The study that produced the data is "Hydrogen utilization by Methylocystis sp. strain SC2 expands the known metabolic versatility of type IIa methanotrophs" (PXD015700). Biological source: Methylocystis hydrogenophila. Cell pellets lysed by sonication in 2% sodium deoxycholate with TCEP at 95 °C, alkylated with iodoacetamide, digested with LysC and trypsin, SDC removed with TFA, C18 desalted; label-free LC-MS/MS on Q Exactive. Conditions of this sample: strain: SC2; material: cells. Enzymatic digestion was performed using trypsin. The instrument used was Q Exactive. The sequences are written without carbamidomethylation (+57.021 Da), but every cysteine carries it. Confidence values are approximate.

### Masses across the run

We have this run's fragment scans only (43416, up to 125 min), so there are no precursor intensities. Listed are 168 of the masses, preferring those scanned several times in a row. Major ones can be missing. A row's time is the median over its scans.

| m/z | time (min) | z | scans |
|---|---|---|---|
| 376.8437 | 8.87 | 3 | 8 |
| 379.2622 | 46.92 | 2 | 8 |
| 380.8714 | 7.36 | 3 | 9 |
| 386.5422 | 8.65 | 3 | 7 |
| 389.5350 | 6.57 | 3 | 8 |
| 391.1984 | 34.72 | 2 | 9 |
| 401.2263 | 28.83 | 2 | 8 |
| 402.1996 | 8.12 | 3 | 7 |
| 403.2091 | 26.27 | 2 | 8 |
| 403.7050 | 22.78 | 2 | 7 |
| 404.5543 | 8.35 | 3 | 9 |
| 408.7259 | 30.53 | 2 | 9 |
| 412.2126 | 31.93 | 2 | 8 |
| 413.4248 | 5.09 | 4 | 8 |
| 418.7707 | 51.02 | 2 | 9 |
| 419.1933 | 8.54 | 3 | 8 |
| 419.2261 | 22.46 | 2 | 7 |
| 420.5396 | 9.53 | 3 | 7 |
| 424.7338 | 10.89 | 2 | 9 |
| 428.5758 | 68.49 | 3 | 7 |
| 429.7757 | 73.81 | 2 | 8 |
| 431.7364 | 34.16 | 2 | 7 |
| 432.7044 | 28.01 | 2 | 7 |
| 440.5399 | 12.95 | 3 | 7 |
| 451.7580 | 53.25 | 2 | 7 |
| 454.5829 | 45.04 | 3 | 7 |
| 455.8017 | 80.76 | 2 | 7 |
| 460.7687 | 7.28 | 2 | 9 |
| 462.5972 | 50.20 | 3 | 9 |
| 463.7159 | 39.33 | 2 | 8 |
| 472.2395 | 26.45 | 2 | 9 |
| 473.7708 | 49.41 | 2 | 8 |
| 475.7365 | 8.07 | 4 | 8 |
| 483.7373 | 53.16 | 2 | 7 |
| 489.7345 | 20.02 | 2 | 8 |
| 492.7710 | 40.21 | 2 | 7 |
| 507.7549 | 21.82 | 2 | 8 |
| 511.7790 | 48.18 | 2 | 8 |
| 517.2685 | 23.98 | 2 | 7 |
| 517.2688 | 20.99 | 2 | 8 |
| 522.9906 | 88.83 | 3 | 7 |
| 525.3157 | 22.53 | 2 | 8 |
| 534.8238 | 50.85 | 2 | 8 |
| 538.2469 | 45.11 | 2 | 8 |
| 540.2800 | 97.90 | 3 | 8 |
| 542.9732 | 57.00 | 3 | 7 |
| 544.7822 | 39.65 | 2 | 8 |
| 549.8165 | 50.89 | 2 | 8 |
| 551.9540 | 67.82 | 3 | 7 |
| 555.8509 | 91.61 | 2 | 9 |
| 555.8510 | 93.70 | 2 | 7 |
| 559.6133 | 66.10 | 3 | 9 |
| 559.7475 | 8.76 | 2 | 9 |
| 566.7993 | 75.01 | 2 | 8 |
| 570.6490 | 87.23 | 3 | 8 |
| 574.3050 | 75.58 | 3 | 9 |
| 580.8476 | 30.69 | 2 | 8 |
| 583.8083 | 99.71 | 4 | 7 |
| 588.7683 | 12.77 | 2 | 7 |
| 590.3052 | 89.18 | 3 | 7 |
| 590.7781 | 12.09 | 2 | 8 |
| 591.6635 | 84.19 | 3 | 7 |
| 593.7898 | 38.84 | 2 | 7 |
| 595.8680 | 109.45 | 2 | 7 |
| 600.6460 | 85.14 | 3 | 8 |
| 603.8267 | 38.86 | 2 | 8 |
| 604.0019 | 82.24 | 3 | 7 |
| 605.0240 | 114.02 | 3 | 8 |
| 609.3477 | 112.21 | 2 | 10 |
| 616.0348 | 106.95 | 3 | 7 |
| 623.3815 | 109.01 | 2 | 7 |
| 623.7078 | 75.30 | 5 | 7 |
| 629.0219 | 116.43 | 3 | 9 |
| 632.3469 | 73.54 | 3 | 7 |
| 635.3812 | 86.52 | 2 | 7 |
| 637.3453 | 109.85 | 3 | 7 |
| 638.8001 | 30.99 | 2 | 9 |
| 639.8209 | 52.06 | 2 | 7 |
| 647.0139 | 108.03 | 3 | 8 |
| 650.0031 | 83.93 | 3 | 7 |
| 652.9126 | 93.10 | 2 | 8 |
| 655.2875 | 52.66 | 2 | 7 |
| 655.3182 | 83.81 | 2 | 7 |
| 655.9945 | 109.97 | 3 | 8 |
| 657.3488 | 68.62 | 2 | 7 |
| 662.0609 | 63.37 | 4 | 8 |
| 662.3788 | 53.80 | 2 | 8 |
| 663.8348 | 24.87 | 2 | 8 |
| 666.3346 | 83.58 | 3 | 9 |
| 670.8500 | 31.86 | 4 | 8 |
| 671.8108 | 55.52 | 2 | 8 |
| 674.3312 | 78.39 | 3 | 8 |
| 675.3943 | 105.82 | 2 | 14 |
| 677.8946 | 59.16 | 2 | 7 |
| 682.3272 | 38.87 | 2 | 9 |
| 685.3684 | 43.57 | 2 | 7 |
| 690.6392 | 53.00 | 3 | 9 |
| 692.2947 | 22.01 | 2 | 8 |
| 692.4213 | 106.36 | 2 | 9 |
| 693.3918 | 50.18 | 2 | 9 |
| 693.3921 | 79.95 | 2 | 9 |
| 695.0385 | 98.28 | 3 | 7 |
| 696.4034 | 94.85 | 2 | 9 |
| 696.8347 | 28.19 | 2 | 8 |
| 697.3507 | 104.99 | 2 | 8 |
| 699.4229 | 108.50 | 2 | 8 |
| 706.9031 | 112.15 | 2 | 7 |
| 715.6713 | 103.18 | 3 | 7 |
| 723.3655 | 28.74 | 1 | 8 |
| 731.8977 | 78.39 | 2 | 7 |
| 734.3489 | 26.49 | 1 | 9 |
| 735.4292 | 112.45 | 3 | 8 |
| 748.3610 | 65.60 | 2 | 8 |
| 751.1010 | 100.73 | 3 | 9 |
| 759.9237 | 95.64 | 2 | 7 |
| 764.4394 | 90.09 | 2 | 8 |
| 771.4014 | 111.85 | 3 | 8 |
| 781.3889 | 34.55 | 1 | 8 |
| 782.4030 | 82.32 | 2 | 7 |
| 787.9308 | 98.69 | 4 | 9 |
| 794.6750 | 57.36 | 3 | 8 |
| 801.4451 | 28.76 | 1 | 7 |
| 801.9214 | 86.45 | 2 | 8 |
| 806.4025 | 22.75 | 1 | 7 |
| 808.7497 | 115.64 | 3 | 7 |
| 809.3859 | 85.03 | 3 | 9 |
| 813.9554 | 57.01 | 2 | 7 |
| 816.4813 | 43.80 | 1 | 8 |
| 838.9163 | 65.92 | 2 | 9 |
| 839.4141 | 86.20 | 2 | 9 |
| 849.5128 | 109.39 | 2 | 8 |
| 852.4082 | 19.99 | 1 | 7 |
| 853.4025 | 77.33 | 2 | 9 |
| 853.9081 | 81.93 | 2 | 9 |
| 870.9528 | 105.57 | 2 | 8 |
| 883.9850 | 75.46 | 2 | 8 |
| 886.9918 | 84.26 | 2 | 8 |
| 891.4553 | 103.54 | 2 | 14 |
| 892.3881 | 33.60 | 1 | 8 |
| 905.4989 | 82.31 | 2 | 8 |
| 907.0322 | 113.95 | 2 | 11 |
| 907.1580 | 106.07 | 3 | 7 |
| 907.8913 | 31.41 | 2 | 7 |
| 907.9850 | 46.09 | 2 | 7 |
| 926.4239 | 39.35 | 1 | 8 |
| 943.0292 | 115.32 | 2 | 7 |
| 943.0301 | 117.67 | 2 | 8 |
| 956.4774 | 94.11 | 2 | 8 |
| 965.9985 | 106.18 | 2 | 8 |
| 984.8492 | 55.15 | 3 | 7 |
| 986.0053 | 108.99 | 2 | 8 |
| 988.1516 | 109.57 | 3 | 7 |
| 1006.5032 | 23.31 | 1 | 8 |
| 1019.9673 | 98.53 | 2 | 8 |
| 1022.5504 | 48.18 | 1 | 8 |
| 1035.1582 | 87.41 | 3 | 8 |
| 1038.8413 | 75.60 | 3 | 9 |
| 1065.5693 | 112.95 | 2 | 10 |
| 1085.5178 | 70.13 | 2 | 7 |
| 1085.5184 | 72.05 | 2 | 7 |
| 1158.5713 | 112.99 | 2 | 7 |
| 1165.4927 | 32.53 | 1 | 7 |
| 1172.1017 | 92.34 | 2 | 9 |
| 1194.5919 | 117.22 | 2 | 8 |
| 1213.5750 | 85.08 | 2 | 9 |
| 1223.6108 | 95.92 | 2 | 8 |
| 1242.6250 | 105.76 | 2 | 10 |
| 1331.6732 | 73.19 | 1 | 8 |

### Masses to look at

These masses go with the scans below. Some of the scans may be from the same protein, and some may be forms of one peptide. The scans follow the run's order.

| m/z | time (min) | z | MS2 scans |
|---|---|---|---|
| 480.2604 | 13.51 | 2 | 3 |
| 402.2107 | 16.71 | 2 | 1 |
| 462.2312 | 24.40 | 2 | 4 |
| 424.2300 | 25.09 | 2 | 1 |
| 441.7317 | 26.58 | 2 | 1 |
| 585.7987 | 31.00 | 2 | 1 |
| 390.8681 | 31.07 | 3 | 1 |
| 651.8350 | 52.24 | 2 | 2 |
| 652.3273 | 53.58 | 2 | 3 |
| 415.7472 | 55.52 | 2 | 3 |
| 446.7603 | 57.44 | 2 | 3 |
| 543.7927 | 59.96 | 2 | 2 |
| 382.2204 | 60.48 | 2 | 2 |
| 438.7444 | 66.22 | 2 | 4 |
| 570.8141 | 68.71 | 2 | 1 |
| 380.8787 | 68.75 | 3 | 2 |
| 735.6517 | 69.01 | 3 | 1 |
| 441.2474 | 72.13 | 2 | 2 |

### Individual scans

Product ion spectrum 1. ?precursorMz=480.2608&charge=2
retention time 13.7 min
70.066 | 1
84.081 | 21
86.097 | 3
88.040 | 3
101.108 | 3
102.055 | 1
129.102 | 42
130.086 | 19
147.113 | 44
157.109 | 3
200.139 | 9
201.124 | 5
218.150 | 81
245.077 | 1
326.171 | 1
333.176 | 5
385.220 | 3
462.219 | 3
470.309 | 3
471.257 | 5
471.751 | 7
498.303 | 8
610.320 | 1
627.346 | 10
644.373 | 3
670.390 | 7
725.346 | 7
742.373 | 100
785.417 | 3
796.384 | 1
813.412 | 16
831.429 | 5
Suggested sequence: REVIEDAK (very high)
Protein: Small ribosomal subunit protein uS7 (rpsG, A0A3G8M872, Methylocystis rosea)
Assignments: 84.081 (imm K-17); 86.097 (imm L/I); 88.040 (imm D); 101.108 (imm K); 102.055 (imm E); 129.102 (y1-18); 130.086 (y1-17); 147.113 (y1); 200.139 (y2-18); 201.124 (y2-17); 218.150 (y2); 245.077 (internal ED); 333.176 (y3); 385.220 (b3); 462.219 (y4); 470.309 (a4); 471.257 (precursor-18^2); 471.751 (precursor-17^2); 498.303 (b4); 610.320 (b5-17); 627.346 (b5); 725.346 (b6-17); 742.373 (b6); 785.417 (a7); 796.384 (b7-17); 813.412 (b7)

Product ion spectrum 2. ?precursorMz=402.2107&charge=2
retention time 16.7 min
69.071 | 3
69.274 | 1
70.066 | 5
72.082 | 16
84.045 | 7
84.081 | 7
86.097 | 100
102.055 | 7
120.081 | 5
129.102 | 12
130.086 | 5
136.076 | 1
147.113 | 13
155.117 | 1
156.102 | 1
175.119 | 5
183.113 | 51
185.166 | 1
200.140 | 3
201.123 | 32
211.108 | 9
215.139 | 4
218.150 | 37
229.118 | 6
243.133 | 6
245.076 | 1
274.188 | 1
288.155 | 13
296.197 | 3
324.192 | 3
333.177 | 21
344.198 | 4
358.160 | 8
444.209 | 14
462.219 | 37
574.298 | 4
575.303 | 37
Against scan 1, the neutral mass is about 156.10 Da lighter. Recurring here: that scan's y1, y2, y3 and y4. Moved by the same mass: scan 1's b3 to 229.118 (b2 here).
Suggested sequence: EVIEDAK (high)
Protein: Small ribosomal subunit protein uS7 (rpsG, A0A3G8M872, Methylocystis rosea)
Assignments: 72.082 (imm V); 84.045 (imm E-18); 84.081 (imm K-17); 86.097 (imm L/I); 102.055 (a1); 129.102 (y1-18); 130.086 (y1-17); 147.113 (y1); 200.140 (y2-18); 201.123 (a2); 211.108 (b2-18); 215.139 (internal IE-28); 218.150 (y2); 229.118 (b2); 243.133 (internal IE); 245.076 (internal ED); 288.155 (y5^2); 324.192 (b3-18); 333.177 (y3); 358.160 (internal IED); 444.209 (y4-18); 462.219 (y4); 575.303 (y5)

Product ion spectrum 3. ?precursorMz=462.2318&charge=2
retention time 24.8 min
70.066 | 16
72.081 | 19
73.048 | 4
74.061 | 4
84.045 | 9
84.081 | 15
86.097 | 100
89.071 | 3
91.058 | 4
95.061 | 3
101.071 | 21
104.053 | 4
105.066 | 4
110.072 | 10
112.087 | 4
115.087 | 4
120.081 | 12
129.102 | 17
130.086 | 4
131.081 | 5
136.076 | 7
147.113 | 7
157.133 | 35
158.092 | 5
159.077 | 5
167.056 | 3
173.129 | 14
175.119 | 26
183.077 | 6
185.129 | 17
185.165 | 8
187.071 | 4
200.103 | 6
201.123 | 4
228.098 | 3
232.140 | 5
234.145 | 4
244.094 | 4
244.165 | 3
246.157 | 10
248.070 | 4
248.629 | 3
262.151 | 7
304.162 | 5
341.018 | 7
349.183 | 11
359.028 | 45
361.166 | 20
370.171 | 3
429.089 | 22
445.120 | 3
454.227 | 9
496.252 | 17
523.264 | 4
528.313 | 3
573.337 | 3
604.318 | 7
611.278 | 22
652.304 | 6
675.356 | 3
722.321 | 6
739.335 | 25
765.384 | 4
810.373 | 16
Suggested sequence: LAQDFSSR (very high)
Protein: DNA topoisomerase 4 subunit A (parC, A0ABX6EJZ8, Methylocystis rosea)
Assignments: 84.045 (imm Q-17); 86.097 (imm L/I); 101.071 (imm Q); 112.087 (imm R-17); 120.081 (imm F); 157.133 (a2); 158.092 (y1-17); 175.119 (y1); 185.129 (b2); 200.103 (internal AQ); 244.094 (internal QD); 248.629 (y4^2); 262.151 (y2); 349.183 (y3); 361.166 (y6-18^2); 370.171 (y6^2); 496.252 (y4); 611.278 (y5); 739.335 (y6); 810.373 (y7)

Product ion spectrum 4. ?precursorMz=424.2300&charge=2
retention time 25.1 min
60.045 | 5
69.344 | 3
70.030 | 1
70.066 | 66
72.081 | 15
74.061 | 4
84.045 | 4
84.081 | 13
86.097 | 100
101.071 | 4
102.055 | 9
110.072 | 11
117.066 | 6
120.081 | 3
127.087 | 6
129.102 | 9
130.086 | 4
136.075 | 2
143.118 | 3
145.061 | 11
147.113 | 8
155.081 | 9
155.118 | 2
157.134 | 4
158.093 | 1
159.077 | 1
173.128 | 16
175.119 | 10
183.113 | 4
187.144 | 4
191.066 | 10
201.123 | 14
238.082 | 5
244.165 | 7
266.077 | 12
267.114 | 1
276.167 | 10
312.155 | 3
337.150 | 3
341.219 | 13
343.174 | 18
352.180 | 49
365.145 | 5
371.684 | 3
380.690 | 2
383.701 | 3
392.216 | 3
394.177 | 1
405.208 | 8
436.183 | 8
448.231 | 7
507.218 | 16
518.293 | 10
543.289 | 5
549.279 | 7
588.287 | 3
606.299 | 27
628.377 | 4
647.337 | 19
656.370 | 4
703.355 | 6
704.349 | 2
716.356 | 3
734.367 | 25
Suggested sequence: LSELETR (very high)
Protein: DNA topoisomerase 4 subunit A (parC, A0ABX6EJZ8, Methylocystis rosea)
Assignments: 60.045 (imm S); 74.061 (imm T); 84.045 (imm E-18); 86.097 (imm L/I); 102.055 (imm E); 158.093 (y1-17); 173.128 (a2); 175.119 (y1); 183.113 (b2-18); 201.123 (b2); 276.167 (y2); 312.155 (b3-18); 405.208 (y3); 518.293 (y4); 647.337 (y5); 716.356 (y6-18); 734.367 (y6)

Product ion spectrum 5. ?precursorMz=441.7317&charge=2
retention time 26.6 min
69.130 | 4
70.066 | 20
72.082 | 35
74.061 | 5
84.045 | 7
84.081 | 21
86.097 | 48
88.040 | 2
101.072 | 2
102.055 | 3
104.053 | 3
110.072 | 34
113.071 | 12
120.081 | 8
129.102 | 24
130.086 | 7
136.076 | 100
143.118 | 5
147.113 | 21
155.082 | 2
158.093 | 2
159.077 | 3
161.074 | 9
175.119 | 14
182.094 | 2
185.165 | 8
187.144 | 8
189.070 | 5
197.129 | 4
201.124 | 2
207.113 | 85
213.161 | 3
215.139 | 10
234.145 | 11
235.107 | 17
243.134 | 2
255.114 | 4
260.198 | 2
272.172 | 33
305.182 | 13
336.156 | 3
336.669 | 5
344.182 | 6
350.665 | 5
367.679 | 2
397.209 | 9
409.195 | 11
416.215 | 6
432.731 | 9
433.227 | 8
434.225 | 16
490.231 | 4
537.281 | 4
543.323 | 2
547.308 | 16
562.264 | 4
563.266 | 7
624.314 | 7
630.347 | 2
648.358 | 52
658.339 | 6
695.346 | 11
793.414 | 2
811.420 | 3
Suggested sequence: AYTLEASK (very high)
Protein: DNA topoisomerase 4 subunit A (parC, A0ABX6EJZ8, Methylocystis rosea)
Assignments: 74.061 (imm T); 84.045 (imm E-18); 84.081 (imm K-17); 86.097 (imm L/I); 102.055 (imm E); 129.102 (y1-18); 130.086 (y1-17); 136.076 (imm Y); 147.113 (y1); 159.077 (internal AS); 187.144 (internal TL-28); 197.129 (internal TL-18); 207.113 (a2); 215.139 (internal TL); 234.145 (y2); 235.107 (b2); 243.134 (internal LE); 305.182 (y3); 336.156 (b3); 344.182 (internal TLE); 397.209 (y7-18^2); 416.215 (y4-18); 432.731 (precursor-18^2); 434.225 (y4); 547.308 (y5); 630.347 (y6-18); 648.358 (y6); 793.414 (y7-18); 811.420 (y7)

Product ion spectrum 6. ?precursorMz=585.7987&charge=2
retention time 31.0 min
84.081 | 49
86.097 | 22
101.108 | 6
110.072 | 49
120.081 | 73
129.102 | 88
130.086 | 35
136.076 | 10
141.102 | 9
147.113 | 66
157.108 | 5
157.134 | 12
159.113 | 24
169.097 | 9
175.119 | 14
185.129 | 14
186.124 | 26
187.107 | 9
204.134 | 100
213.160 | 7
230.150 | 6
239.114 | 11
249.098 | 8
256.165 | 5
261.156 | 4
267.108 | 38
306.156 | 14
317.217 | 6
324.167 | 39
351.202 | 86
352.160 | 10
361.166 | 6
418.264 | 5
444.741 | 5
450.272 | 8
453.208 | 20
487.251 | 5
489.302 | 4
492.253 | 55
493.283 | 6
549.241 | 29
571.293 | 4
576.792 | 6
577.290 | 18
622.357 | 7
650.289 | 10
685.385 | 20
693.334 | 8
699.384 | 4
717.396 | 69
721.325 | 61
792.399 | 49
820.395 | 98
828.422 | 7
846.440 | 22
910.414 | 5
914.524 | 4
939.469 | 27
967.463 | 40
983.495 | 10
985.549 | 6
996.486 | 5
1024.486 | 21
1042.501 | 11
Suggested sequence: RYGGDTAVFGK (very high)
Protein: Formylmethanofuran dehydrogenase subunit C (F7D13_14975, A0ABX6EMK8, Methylocystis rosea)
Assignments: 84.081 (imm K-17); 101.108 (imm K); 120.081 (imm F); 129.102 (y1-18); 130.086 (y1-17); 136.076 (imm Y); 147.113 (y1); 186.124 (y2-18); 187.107 (y2-17); 204.134 (y2); 261.156 (y5^2); 351.202 (y3); 352.160 (b7-18^2); 361.166 (b7^2); 450.272 (y4); 549.241 (b5); 576.792 (precursor-18^2); 577.290 (precursor-17^2); 622.357 (y6); 650.289 (b6); 693.334 (a7); 721.325 (b7); 792.399 (a8); 820.395 (b8); 939.469 (a9); 967.463 (b9); 996.486 (y10-18); 1024.486 (b10)
Another precursor seems to contribute: SVHEPMATGLK, 2+, precursor 585.30. Ions: 317.217 (y3); 324.167 (b3); 418.264 (y4); 453.208 (b4); 489.302 (y5); 717.396 (y7); 846.440 (y8); 910.414 (b9); 983.495 (y9)

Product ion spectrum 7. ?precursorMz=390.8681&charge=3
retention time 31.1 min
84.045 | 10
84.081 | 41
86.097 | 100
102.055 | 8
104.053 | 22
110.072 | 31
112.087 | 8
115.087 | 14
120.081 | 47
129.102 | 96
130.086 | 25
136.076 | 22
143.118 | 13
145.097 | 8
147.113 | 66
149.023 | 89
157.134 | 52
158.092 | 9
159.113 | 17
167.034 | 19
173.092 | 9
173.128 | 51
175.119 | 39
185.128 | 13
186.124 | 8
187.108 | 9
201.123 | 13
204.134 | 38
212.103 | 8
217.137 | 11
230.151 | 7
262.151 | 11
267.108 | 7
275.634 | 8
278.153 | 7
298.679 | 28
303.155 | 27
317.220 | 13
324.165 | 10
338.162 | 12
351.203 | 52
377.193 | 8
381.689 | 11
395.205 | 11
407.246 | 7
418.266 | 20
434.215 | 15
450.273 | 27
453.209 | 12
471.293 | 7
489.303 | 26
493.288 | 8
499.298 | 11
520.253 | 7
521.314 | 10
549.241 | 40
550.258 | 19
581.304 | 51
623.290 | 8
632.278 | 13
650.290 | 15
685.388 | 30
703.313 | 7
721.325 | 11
Same neutral mass as scan 6, at another charge and at about the same time. Shared peaks include that scan's b5, b6, b7, y1, y2, y3 and y4.
Suggested sequence: RYGGDTAVFGK (very high)
Protein: Formylmethanofuran dehydrogenase subunit C (F7D13_14975, A0ABX6EMK8, Methylocystis rosea)
Assignments: 84.081 (imm K-17); 112.087 (imm R-17); 120.081 (imm F); 129.102 (y1-18); 130.086 (y1-17); 136.076 (imm Y); 147.113 (y1); 186.124 (y2-18); 187.108 (y2-17); 204.134 (y2); 351.203 (y3); 377.193 (b3); 434.215 (b4); 450.273 (y4); 549.241 (b5); 632.278 (b6-18); 650.290 (b6); 703.313 (b7-18); 721.325 (b7)
Another precursor seems to contribute: SVHEPMATGLK, 3+, precursor 390.54. Ions: 317.220 (y3); 324.165 (b3); 418.266 (y4); 453.209 (b4); 489.303 (y5)

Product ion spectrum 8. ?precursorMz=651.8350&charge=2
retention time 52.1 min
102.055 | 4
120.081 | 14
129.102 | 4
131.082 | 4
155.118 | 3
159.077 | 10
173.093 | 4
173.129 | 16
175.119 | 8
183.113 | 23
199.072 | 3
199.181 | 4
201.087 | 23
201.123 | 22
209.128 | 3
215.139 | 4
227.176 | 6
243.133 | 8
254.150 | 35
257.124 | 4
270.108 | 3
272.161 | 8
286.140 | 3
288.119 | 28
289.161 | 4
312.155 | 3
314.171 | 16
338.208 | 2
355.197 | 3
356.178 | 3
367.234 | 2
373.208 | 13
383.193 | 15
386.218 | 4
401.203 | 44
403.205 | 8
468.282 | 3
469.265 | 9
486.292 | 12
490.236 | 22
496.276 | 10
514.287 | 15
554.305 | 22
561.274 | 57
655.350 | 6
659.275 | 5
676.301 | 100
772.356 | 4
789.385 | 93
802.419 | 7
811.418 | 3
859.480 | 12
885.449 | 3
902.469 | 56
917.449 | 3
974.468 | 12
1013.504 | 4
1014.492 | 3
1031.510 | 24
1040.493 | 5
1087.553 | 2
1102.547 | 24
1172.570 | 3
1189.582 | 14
Suggested sequence: LSAELLDASNNR (very high)
Protein: Small ribosomal subunit protein uS7 (rpsG, A0A3G8M872, Methylocystis rosea)
Assignments: 102.055 (imm E); 131.082 (internal SA-28); 159.077 (internal SA); 173.093 (internal AE-28); 173.129 (a2); 175.119 (y1); 183.113 (b2-18); 199.181 (internal LL-28); 201.087 (internal AE); 201.123 (b2); 215.139 (internal EL-28); 227.176 (internal LL); 243.133 (internal EL); 254.150 (b3-18); 270.108 (internal SAE-18); 272.161 (b3); 288.119 (internal SAE); 289.161 (y2); 314.171 (internal AEL); 373.208 (a4); 383.193 (b4-18); 401.203 (b4); 403.205 (y3); 486.292 (a5); 490.236 (y4); 496.276 (b5-18); 514.287 (b5); 561.274 (y5); 659.275 (y6-17); 676.301 (y6); 772.356 (y7-17); 789.385 (y7); 885.449 (y8-17); 902.469 (y8); 1013.504 (y9-18); 1031.510 (y9); 1102.547 (y10); 1189.582 (y11)

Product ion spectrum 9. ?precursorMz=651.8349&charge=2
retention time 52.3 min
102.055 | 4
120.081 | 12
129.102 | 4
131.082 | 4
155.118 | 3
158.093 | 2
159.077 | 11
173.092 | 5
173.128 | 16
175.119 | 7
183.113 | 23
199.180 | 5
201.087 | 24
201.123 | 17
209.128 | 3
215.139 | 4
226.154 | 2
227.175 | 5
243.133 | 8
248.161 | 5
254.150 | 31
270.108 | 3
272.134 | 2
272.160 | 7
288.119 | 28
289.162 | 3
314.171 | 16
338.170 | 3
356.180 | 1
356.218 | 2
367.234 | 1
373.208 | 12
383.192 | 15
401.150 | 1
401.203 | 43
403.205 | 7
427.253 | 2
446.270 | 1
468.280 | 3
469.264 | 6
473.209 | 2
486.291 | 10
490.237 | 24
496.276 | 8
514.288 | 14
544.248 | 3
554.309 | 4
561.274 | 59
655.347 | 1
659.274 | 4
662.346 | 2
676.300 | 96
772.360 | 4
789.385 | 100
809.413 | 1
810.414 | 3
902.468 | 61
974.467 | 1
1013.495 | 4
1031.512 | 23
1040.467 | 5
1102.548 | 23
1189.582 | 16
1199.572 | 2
The same precursor as scan 8 and at about the same time. The peaks in common include scan 8's y4, y5, y6, y7, y8, y9, y10 and y11.
Suggested sequence: LSAELLDASNNR (very high)
Protein: Small ribosomal subunit protein uS7 (rpsG, A0A3G8M872, Methylocystis rosea)
Assignments: 102.055 (imm E); 131.082 (internal SA-28); 158.093 (y1-17); 159.077 (internal SA); 173.092 (internal AE-28); 173.128 (a2); 175.119 (y1); 183.113 (b2-18); 199.180 (internal LL-28); 201.087 (internal AE); 201.123 (b2); 215.139 (internal EL-28); 227.175 (internal LL); 243.133 (internal EL); 254.150 (b3-18); 270.108 (internal SAE-18); 272.134 (y2-17); 272.160 (b3); 288.119 (internal SAE); 289.162 (y2); 314.171 (internal AEL); 356.218 (internal ELL); 373.208 (a4); 383.192 (b4-18); 401.203 (b4); 403.205 (y3); 427.253 (internal AELL); 473.209 (y4-17); 486.291 (a5); 490.237 (y4); 496.276 (b5-18); 514.288 (b5); 544.248 (y5-17); 561.274 (y5); 659.274 (y6-17); 676.300 (y6); 772.360 (y7-17); 789.385 (y7); 902.468 (y8); 1013.495 (y9-18); 1031.512 (y9); 1102.548 (y10); 1189.582 (y11)

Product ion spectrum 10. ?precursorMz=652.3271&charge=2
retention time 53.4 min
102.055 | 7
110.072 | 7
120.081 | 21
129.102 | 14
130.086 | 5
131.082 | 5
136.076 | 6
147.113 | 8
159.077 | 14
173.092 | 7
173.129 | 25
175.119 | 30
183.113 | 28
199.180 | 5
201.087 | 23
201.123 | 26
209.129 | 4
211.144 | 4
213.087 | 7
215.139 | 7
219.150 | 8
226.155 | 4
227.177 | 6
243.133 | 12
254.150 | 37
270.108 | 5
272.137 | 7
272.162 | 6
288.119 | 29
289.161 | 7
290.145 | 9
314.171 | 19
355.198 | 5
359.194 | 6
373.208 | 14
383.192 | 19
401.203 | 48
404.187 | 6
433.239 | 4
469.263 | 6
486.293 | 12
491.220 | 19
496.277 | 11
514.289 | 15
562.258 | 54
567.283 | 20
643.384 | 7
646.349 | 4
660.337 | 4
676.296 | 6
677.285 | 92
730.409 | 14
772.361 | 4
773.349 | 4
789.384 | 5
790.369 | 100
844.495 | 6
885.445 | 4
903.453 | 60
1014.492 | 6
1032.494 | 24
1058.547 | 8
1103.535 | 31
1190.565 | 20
Relative to scan 8, the neutral mass is about 0.98 Da heavier. Shared peaks include that scan's b2, b3, b4, b5, y1 and y2. Shifted by that mass: that scan's y3 to 404.187, y4 to 491.220, y5 to 562.258, y6 to 677.285, y7 to 790.369.
Suggested sequence: LSAELLDASN[Deamidated]NR (moderate); LSAELLDASNN[Deamidated]R (very low)
Protein: Small ribosomal subunit protein uS7 (rpsG, A0A3G8M872, Methylocystis rosea)
Assignments, taking the likeliest candidate: 102.055 (imm E); 131.082 (internal SA-28); 159.077 (internal SA); 173.092 (internal AE-28); 173.129 (a2); 175.119 (y1); 183.113 (b2-18); 199.180 (internal LL-28); 201.087 (internal AE); 201.123 (b2); 215.139 (internal EL-28); 227.177 (internal LL); 243.133 (internal EL); 254.150 (b3-18); 270.108 (internal SAE-18); 272.137 (y2-17); 272.162 (b3); 288.119 (internal SAE); 289.161 (y2); 314.171 (internal AEL); 373.208 (a4); 383.192 (b4-18); 401.203 (b4); 404.187 (y3); 486.293 (a5); 491.220 (y4); 496.277 (b5-18); 514.289 (b5); 562.258 (y5); 677.285 (y6); 772.361 (y7-18); 773.349 (y7-17); 790.369 (y7); 885.445 (y8-18); 903.453 (y8); 1014.492 (y9-18); 1032.494 (y9); 1103.535 (y10); 1190.565 (y11)

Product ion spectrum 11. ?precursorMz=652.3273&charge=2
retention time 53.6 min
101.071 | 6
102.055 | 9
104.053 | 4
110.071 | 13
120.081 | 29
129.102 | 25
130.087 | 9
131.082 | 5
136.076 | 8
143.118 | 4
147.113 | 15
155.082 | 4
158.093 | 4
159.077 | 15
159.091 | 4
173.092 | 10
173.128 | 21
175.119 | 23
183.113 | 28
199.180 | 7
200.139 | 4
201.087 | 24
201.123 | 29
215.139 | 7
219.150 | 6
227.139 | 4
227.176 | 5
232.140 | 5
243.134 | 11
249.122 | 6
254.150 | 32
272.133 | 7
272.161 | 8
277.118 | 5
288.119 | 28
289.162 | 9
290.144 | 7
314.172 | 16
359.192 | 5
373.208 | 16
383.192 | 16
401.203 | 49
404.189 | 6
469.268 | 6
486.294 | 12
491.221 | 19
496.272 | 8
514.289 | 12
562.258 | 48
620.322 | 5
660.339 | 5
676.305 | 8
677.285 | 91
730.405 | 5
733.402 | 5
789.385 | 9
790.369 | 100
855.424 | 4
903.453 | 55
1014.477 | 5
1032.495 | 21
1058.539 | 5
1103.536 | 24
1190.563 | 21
Relative to scan 8, the neutral mass is about 0.98 Da heavier. Recurring here: scan 8's b2, b3, b4, b5, y1 and y2. Shifted by that mass: that scan's y3 to 404.189, y4 to 491.221, y5 to 562.258, y6 to 677.285, y7 to 790.369.
Suggested sequence: LSAELLDASN[Deamidated]NR (moderate); LSAELLDASNN[Deamidated]R (very low)
Protein: Small ribosomal subunit protein uS7 (rpsG, A0A3G8M872, Methylocystis rosea)
Assignments, taking the likeliest candidate: 102.055 (imm E); 131.082 (internal SA-28); 158.093 (y1-17); 159.077 (internal SA); 173.092 (internal AE-28); 173.128 (a2); 175.119 (y1); 183.113 (b2-18); 199.180 (internal LL-28); 201.087 (internal AE); 201.123 (b2); 215.139 (internal EL-28); 227.176 (internal LL); 243.134 (internal EL); 254.150 (b3-18); 272.133 (y2-17); 272.161 (b3); 288.119 (internal SAE); 289.162 (y2); 314.172 (internal AEL); 373.208 (a4); 383.192 (b4-18); 401.203 (b4); 404.189 (y3); 486.294 (a5); 491.221 (y4); 496.272 (b5-18); 514.289 (b5); 562.258 (y5); 677.285 (y6); 790.369 (y7); 903.453 (y8); 1014.477 (y9-18); 1032.495 (y9); 1103.536 (y10); 1190.563 (y11)

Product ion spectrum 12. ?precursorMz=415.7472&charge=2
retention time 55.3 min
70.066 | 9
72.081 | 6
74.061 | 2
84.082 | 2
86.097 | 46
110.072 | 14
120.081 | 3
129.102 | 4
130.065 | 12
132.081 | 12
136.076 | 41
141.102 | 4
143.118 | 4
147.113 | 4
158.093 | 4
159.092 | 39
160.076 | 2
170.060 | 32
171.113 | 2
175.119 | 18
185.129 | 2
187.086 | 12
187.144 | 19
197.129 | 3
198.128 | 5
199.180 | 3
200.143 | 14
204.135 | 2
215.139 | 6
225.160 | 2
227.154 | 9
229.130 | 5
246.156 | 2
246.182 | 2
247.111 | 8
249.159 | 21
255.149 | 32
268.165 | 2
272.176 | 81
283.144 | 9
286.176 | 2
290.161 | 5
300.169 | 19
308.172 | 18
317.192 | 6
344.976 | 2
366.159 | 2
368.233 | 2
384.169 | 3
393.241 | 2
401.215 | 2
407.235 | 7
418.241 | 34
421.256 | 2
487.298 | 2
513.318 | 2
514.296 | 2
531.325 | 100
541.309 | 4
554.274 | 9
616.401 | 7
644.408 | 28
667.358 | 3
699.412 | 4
Suggested sequence: WIITAAR (very high)
Protein: Small ribosomal subunit protein uS7 (rpsG, A0A3G8M872, Methylocystis rosea)
Assignments: 74.061 (imm T); 86.097 (imm L/I); 158.093 (y1-17); 159.092 (imm W); 175.119 (y1); 187.144 (internal IT-28); 197.129 (internal IT-18); 215.139 (internal IT); 229.130 (y2-17); 246.156 (y2); 268.165 (internal ITA-18); 272.176 (a2); 286.176 (internal ITA); 300.169 (b2); 317.192 (y3); 401.215 (y4-17); 407.235 (precursor-17^2); 418.241 (y4); 513.318 (y5-18); 531.325 (y5); 644.408 (y6)

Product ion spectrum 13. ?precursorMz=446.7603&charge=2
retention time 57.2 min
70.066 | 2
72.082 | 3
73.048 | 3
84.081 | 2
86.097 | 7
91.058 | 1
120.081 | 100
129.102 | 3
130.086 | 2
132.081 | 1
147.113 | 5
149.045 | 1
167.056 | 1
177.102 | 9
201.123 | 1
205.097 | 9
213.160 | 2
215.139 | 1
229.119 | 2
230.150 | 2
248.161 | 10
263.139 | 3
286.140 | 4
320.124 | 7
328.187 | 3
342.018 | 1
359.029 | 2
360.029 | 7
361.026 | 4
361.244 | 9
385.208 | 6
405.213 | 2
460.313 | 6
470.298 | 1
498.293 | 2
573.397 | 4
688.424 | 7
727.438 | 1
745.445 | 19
Suggested sequence: FGDIVLTK (very high)
Protein: Small ribosomal subunit protein uS7 (rpsG, A0A3G8M872, Methylocystis rosea)
Assignments: 72.082 (imm V); 84.081 (imm K-17); 86.097 (imm L/I); 120.081 (imm F); 129.102 (y1-18); 130.086 (y1-17); 147.113 (y1); 177.102 (a2); 201.123 (internal DI-28); 205.097 (b2); 213.160 (internal IV); 215.139 (internal LT); 229.119 (internal DI); 230.150 (y2-18); 248.161 (y2); 286.140 (internal GDI); 320.124 (b3); 328.187 (internal DIV); 361.244 (y3); 385.208 (internal GDIV); 460.313 (y4); 573.397 (y5); 688.424 (y6); 727.438 (y7-18); 745.445 (y7)

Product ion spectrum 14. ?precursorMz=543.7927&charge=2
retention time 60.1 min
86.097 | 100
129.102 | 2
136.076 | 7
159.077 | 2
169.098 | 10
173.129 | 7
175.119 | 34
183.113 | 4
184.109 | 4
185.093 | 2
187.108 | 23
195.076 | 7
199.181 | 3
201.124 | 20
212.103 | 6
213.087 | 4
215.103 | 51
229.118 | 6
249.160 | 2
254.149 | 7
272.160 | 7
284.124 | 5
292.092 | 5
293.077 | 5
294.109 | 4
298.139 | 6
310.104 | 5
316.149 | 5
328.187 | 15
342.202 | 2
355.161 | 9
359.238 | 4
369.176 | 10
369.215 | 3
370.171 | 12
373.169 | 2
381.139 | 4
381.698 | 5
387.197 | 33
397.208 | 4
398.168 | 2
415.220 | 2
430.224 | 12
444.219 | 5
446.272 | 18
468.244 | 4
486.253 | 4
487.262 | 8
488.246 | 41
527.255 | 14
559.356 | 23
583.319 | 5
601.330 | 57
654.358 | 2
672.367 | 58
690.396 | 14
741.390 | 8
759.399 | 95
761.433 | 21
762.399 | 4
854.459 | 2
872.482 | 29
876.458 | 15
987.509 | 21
Suggested sequence: VDLSALTPDR (very high)
Protein: Formylmethanofuran dehydrogenase subunit C (F7D13_14975, A0ABX6EMK8, Methylocystis rosea)
Assignments: 86.097 (imm L/I); 159.077 (internal SA); 173.129 (internal LS-28); 175.119 (y1); 183.113 (internal LS-18); 185.093 (internal PD-28); 187.108 (a2); 201.124 (internal LS); 213.087 (internal PD); 215.103 (b2); 229.118 (internal DL); 254.149 (internal LSA-18); 272.160 (internal LSA); 298.139 (internal DLS-18); 316.149 (internal DLS); 328.187 (b3); 370.171 (y3-17); 387.197 (y3); 397.208 (b4-18); 415.220 (b4); 468.244 (b5-18); 486.253 (b5); 488.246 (y4); 583.319 (y5-18); 601.330 (y5); 654.358 (y6-18); 672.367 (y6); 741.390 (y7-18); 759.399 (y7); 872.482 (y8); 987.509 (y9)

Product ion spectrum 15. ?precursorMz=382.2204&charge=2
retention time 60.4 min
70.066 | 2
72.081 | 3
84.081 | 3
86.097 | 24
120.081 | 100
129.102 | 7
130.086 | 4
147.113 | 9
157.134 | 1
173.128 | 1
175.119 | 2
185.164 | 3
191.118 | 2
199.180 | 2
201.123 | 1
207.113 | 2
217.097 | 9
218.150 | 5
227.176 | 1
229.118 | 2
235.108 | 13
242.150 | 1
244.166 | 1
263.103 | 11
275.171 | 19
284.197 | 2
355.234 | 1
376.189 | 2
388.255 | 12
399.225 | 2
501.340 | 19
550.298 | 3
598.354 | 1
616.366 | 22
Suggested sequence: FDLLGAK (very high)
Protein: Formylmethanofuran dehydrogenase subunit C (F7D13_14975, A0ABX6EMK8, Methylocystis rosea)
Assignments: 84.081 (imm K-17); 86.097 (imm L/I); 120.081 (imm F); 129.102 (y1-18); 130.086 (y1-17); 147.113 (y1); 199.180 (internal LL-28); 201.123 (y2-17); 218.150 (y2); 227.176 (internal LL); 229.118 (internal DL); 235.108 (a2); 242.150 (internal LGA); 263.103 (b2); 275.171 (y3); 284.197 (internal LLG); 355.234 (internal LLGA); 376.189 (b3); 388.255 (y4); 399.225 (internal DLLG); 501.340 (y5); 598.354 (y6-18); 616.366 (y6)

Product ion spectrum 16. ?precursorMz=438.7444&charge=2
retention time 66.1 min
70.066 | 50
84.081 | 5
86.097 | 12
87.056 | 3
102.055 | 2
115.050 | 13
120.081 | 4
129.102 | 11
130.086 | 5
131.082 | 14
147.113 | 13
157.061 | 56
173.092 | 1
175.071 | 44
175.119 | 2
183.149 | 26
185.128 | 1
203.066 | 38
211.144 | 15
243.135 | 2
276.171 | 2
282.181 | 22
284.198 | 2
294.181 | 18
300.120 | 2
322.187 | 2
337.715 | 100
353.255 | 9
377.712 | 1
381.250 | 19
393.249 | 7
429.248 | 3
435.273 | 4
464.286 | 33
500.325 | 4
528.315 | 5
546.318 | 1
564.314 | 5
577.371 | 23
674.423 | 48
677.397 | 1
Suggested sequence: SDPLAVFK (very high)
Protein: Small ribosomal subunit protein uS7 (rpsG, A0A3G8M872, Methylocystis rosea)
Assignments: 70.066 (imm P); 84.081 (imm K-17); 86.097 (imm L/I); 120.081 (imm F); 129.102 (y1-18); 130.086 (y1-17); 147.113 (y1); 175.071 (a2); 183.149 (internal PL-28); 185.128 (internal LA); 203.066 (b2); 211.144 (internal PL); 276.171 (y2-18); 282.181 (internal PLA); 284.198 (internal LAV); 294.181 (y2); 300.120 (b3); 337.715 (y6^2); 381.250 (internal PLAV); 393.249 (y3); 464.286 (y4); 528.315 (internal PLAVF); 577.371 (y5); 674.423 (y6)

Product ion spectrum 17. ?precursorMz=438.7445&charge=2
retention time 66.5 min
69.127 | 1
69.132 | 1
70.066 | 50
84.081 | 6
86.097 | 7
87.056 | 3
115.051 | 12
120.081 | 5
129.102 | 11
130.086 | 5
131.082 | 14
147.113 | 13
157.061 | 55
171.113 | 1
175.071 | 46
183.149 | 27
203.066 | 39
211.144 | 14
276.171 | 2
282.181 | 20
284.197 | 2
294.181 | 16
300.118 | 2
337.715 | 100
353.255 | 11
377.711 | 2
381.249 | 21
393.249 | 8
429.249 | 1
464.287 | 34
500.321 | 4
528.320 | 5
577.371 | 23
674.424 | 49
Same precursor as scan 16 and at about the same time. The peaks in common include that scan's b3, y1, y2, y3, y4, y5, y6 and y6^2.
Suggested sequence: SDPLAVFK (very high)
Protein: Small ribosomal subunit protein uS7 (rpsG, A0A3G8M872, Methylocystis rosea)
Assignments: 70.066 (imm P); 84.081 (imm K-17); 86.097 (imm L/I); 120.081 (imm F); 129.102 (y1-18); 130.086 (y1-17); 147.113 (y1); 171.113 (internal AV); 175.071 (a2); 183.149 (internal PL-28); 203.066 (b2); 211.144 (internal PL); 276.171 (y2-18); 282.181 (internal PLA); 284.197 (internal LAV); 294.181 (y2); 300.118 (b3); 337.715 (y6^2); 381.249 (internal PLAV); 393.249 (y3); 464.287 (y4); 528.320 (internal PLAVF); 577.371 (y5); 674.424 (y6)

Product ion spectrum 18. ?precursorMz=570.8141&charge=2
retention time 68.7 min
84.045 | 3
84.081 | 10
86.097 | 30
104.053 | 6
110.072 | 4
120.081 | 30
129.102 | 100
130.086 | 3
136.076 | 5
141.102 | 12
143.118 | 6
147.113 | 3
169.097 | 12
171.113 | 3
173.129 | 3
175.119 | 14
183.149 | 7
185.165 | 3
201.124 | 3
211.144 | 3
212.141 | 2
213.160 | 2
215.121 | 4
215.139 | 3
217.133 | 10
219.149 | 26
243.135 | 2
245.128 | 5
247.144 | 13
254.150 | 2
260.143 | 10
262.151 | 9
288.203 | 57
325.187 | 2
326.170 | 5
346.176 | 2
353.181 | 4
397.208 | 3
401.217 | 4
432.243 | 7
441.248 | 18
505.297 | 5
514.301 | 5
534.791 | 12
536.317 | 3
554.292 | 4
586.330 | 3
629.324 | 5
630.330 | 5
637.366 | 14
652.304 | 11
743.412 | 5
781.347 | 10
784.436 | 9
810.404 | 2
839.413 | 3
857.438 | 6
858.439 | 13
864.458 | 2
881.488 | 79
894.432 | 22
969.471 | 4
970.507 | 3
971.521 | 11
Suggested sequence: MKPFTFTLR (very high)
Protein: Formylmethanofuran dehydrogenase subunit C (F7D13_14975, A0ABX6EMK8, Methylocystis rosea)
Assignments: 84.081 (imm K-17); 86.097 (imm L/I); 104.053 (imm M); 120.081 (imm F); 175.119 (y1); 215.139 (internal TL); 217.133 (internal PF-28); 245.128 (internal PF); 260.143 (b2); 288.203 (y2); 346.176 (internal PFT); 432.243 (y7-18^2); 441.248 (y7^2); 505.297 (y8^2); 536.317 (y4); 637.366 (y5); 784.436 (y6); 864.458 (y7-17); 881.488 (y7)

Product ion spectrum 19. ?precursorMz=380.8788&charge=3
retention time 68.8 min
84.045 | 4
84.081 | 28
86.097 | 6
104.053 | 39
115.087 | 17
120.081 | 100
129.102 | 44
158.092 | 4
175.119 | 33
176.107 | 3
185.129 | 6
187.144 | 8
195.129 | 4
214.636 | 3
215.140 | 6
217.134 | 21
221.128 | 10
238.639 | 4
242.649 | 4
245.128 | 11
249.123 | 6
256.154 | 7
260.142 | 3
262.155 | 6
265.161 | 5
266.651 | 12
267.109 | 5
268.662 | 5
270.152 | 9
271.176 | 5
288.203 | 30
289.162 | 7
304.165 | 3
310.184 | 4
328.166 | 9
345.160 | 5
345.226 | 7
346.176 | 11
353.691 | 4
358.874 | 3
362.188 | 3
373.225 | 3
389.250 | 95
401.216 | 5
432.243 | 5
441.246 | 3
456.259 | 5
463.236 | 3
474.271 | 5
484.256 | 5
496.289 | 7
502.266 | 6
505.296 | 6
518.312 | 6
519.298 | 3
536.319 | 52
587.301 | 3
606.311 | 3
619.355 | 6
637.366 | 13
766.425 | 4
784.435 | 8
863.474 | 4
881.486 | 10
Same neutral mass as scan 18, at another charge and at about the same time. Shared peaks include scan 18's y1, y2, y4, y5, y6, y7, y7^2 and y8^2.
Suggested sequence: MKPFTFTLR (very high)
Protein: Formylmethanofuran dehydrogenase subunit C (F7D13_14975, A0ABX6EMK8, Methylocystis rosea)
Assignments: 84.081 (imm K-17); 86.097 (imm L/I); 104.053 (imm M); 120.081 (imm F); 158.092 (y1-17); 175.119 (y1); 187.144 (internal TL-28); 195.129 (y3^2); 215.140 (internal TL); 217.134 (internal PF-28); 221.128 (internal FT-28); 245.128 (internal PF); 249.123 (internal FT); 260.142 (b2); 268.662 (y4^2); 271.176 (y2-17); 288.203 (y2); 310.184 (y5-18^2); 328.166 (internal PFT-18); 346.176 (internal PFT); 373.225 (internal KPF); 389.250 (y3); 432.243 (y7-18^2); 441.246 (y7^2); 474.271 (internal KPFT); 496.289 (y8-18^2); 505.296 (y8^2); 518.312 (y4-18); 536.319 (y4); 587.301 (b5-18); 619.355 (y5-18); 637.366 (y5); 766.425 (y6-18); 784.435 (y6); 863.474 (y7-18); 881.486 (y7)

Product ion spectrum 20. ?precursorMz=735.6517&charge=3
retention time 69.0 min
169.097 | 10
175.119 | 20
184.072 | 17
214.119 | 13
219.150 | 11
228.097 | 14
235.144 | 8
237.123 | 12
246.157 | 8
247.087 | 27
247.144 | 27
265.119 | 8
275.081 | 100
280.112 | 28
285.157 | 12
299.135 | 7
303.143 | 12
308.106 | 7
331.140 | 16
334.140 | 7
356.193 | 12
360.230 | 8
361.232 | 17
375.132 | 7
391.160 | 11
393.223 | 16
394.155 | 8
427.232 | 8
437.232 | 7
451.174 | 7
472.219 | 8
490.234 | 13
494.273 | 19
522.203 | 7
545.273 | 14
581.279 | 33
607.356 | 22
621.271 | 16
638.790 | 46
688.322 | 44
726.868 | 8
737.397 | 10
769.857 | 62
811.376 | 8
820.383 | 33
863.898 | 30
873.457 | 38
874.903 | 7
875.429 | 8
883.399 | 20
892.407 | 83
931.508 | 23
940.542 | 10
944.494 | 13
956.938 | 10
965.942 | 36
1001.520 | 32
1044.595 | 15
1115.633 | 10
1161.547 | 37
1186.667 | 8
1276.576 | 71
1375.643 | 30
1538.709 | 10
Suggested sequence: GGCFGSTYVDCGAHELTFAR (very high)
Protein: Formylmethanofuran dehydrogenase subunit C (F7D13_14975, A0ABX6EMK8, Methylocystis rosea)
Assignments: 175.119 (y1); 237.123 (internal TY-28); 246.157 (y2); 247.087 (a3); 265.119 (internal TY); 275.081 (b3); 280.112 (internal CF-28); 308.106 (internal CF); 375.132 (internal VDC); 393.223 (y3); 437.232 (y7^2); 494.273 (y4); 581.279 (y10^2); 607.356 (y5); 638.790 (y11^2); 688.322 (y12^2); 769.857 (y13^2); 811.376 (y14-18^2); 820.383 (y14^2); 863.898 (y15^2); 873.457 (y7); 883.399 (y16-18^2); 892.407 (y16^2); 944.494 (y8); 956.938 (y17-18^2); 965.942 (y17^2); 1001.520 (y9); 1161.547 (y10); 1276.576 (y11); 1375.643 (y12); 1538.709 (y13)
Another precursor seems to contribute: AAAAAAIDAVIDGITK, 2+, precursor 735.91. Ions: 214.119 (b3); 285.157 (b4); 356.193 (b5); 427.232 (b6); 931.508 (y9); 1044.595 (y10); 1115.633 (y11); 1186.667 (y12)

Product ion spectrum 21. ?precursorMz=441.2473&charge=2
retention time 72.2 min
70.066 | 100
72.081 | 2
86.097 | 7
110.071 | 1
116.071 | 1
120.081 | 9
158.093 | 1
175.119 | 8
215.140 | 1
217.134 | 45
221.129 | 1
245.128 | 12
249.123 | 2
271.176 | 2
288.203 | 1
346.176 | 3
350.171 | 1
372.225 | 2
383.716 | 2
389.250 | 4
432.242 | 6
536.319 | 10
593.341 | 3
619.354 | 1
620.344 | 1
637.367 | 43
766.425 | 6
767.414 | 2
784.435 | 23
Against scan 18, this peptide measures about 259.13 Da lighter. Recurring here: scan 18's y1, y2, y4, y5 and y6.
Suggested sequence: PFTFTLR (very high)
Protein: Formylmethanofuran dehydrogenase subunit C (F7D13_14975, A0ABX6EMK8, Methylocystis rosea)
Assignments: 70.066 (imm P); 86.097 (imm L/I); 120.081 (imm F); 158.093 (y1-17); 175.119 (y1); 215.140 (internal TL); 217.134 (a2); 221.129 (internal FT-28); 245.128 (b2); 249.123 (internal FT); 271.176 (y2-17); 288.203 (y2); 346.176 (b3); 350.171 (internal TFT); 372.225 (y3-17); 383.716 (y6-18^2); 389.250 (y3); 432.242 (precursor-18^2); 536.319 (y4); 619.354 (y5-18); 620.344 (y5-17); 637.367 (y5); 766.425 (y6-18); 767.414 (y6-17); 784.435 (y6)

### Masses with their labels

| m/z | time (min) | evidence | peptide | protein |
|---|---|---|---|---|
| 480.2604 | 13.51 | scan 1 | REVIEDAK | rpsG |
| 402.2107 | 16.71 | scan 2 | EVIEDAK | rpsG |
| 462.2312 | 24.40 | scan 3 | LAQDFSSR | parC |
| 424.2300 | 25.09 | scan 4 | LSELETR | parC |
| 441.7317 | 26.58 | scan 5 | AYTLEASK | parC |
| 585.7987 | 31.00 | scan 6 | RYGGDTAVFGK | Formylmethanofuran dehydrogenase subunit C (A0ABX6EMK8) |
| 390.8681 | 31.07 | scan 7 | RYGGDTAVFGK | Formylmethanofuran dehydrogenase subunit C (A0ABX6EMK8) |
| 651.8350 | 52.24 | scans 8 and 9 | LSAELLDASNNR | rpsG |
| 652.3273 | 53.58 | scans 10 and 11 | LSAELLDASN[Deamidated]NR (site uncertain) | rpsG |
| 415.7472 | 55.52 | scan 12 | WIITAAR | rpsG |
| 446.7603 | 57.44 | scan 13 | FGDIVLTK | rpsG |
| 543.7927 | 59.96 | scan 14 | VDLSALTPDR | Formylmethanofuran dehydrogenase subunit C (A0ABX6EMK8) |
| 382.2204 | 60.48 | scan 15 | FDLLGAK | Formylmethanofuran dehydrogenase subunit C (A0ABX6EMK8) |
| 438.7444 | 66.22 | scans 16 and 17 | SDPLAVFK | rpsG |
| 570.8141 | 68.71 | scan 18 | MKPFTFTLR | Formylmethanofuran dehydrogenase subunit C (A0ABX6EMK8) |
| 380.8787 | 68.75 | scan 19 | MKPFTFTLR | Formylmethanofuran dehydrogenase subunit C (A0ABX6EMK8) |
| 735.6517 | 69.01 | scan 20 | GGCFGSTYVDCGAHELTFAR | Formylmethanofuran dehydrogenase subunit C (A0ABX6EMK8) |
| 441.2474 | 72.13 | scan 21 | PFTFTLR | Formylmethanofuran dehydrogenase subunit C (A0ABX6EMK8) |

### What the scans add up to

- Scans 1, 2, 8, 9, 10, 11, 12, 13, 16 and 17: 6 peptides of Small ribosomal subunit protein uS7 (rpsG, A0A3G8M872, Methylocystis rosea). These scans cover residues 10-25, 56-63, 103-109 and 120-131 of its 156 residues.
- Scans 3, 4 and 5: 3 peptides of DNA topoisomerase 4 subunit A (parC, A0ABX6EJZ8, Methylocystis rosea). These scans cover residues 105-112, 336-342 and 576-583 of its 755 residues.
- Scans 6, 7, 14, 15, 18, 19, 20 and 21: 6 peptides of Formylmethanofuran dehydrogenase subunit C (F7D13_14975, A0ABX6EMK8, Methylocystis rosea). These scans cover residues 1-9, 16-25, 71-77, 210-229 and 252-262 of its 269 residues.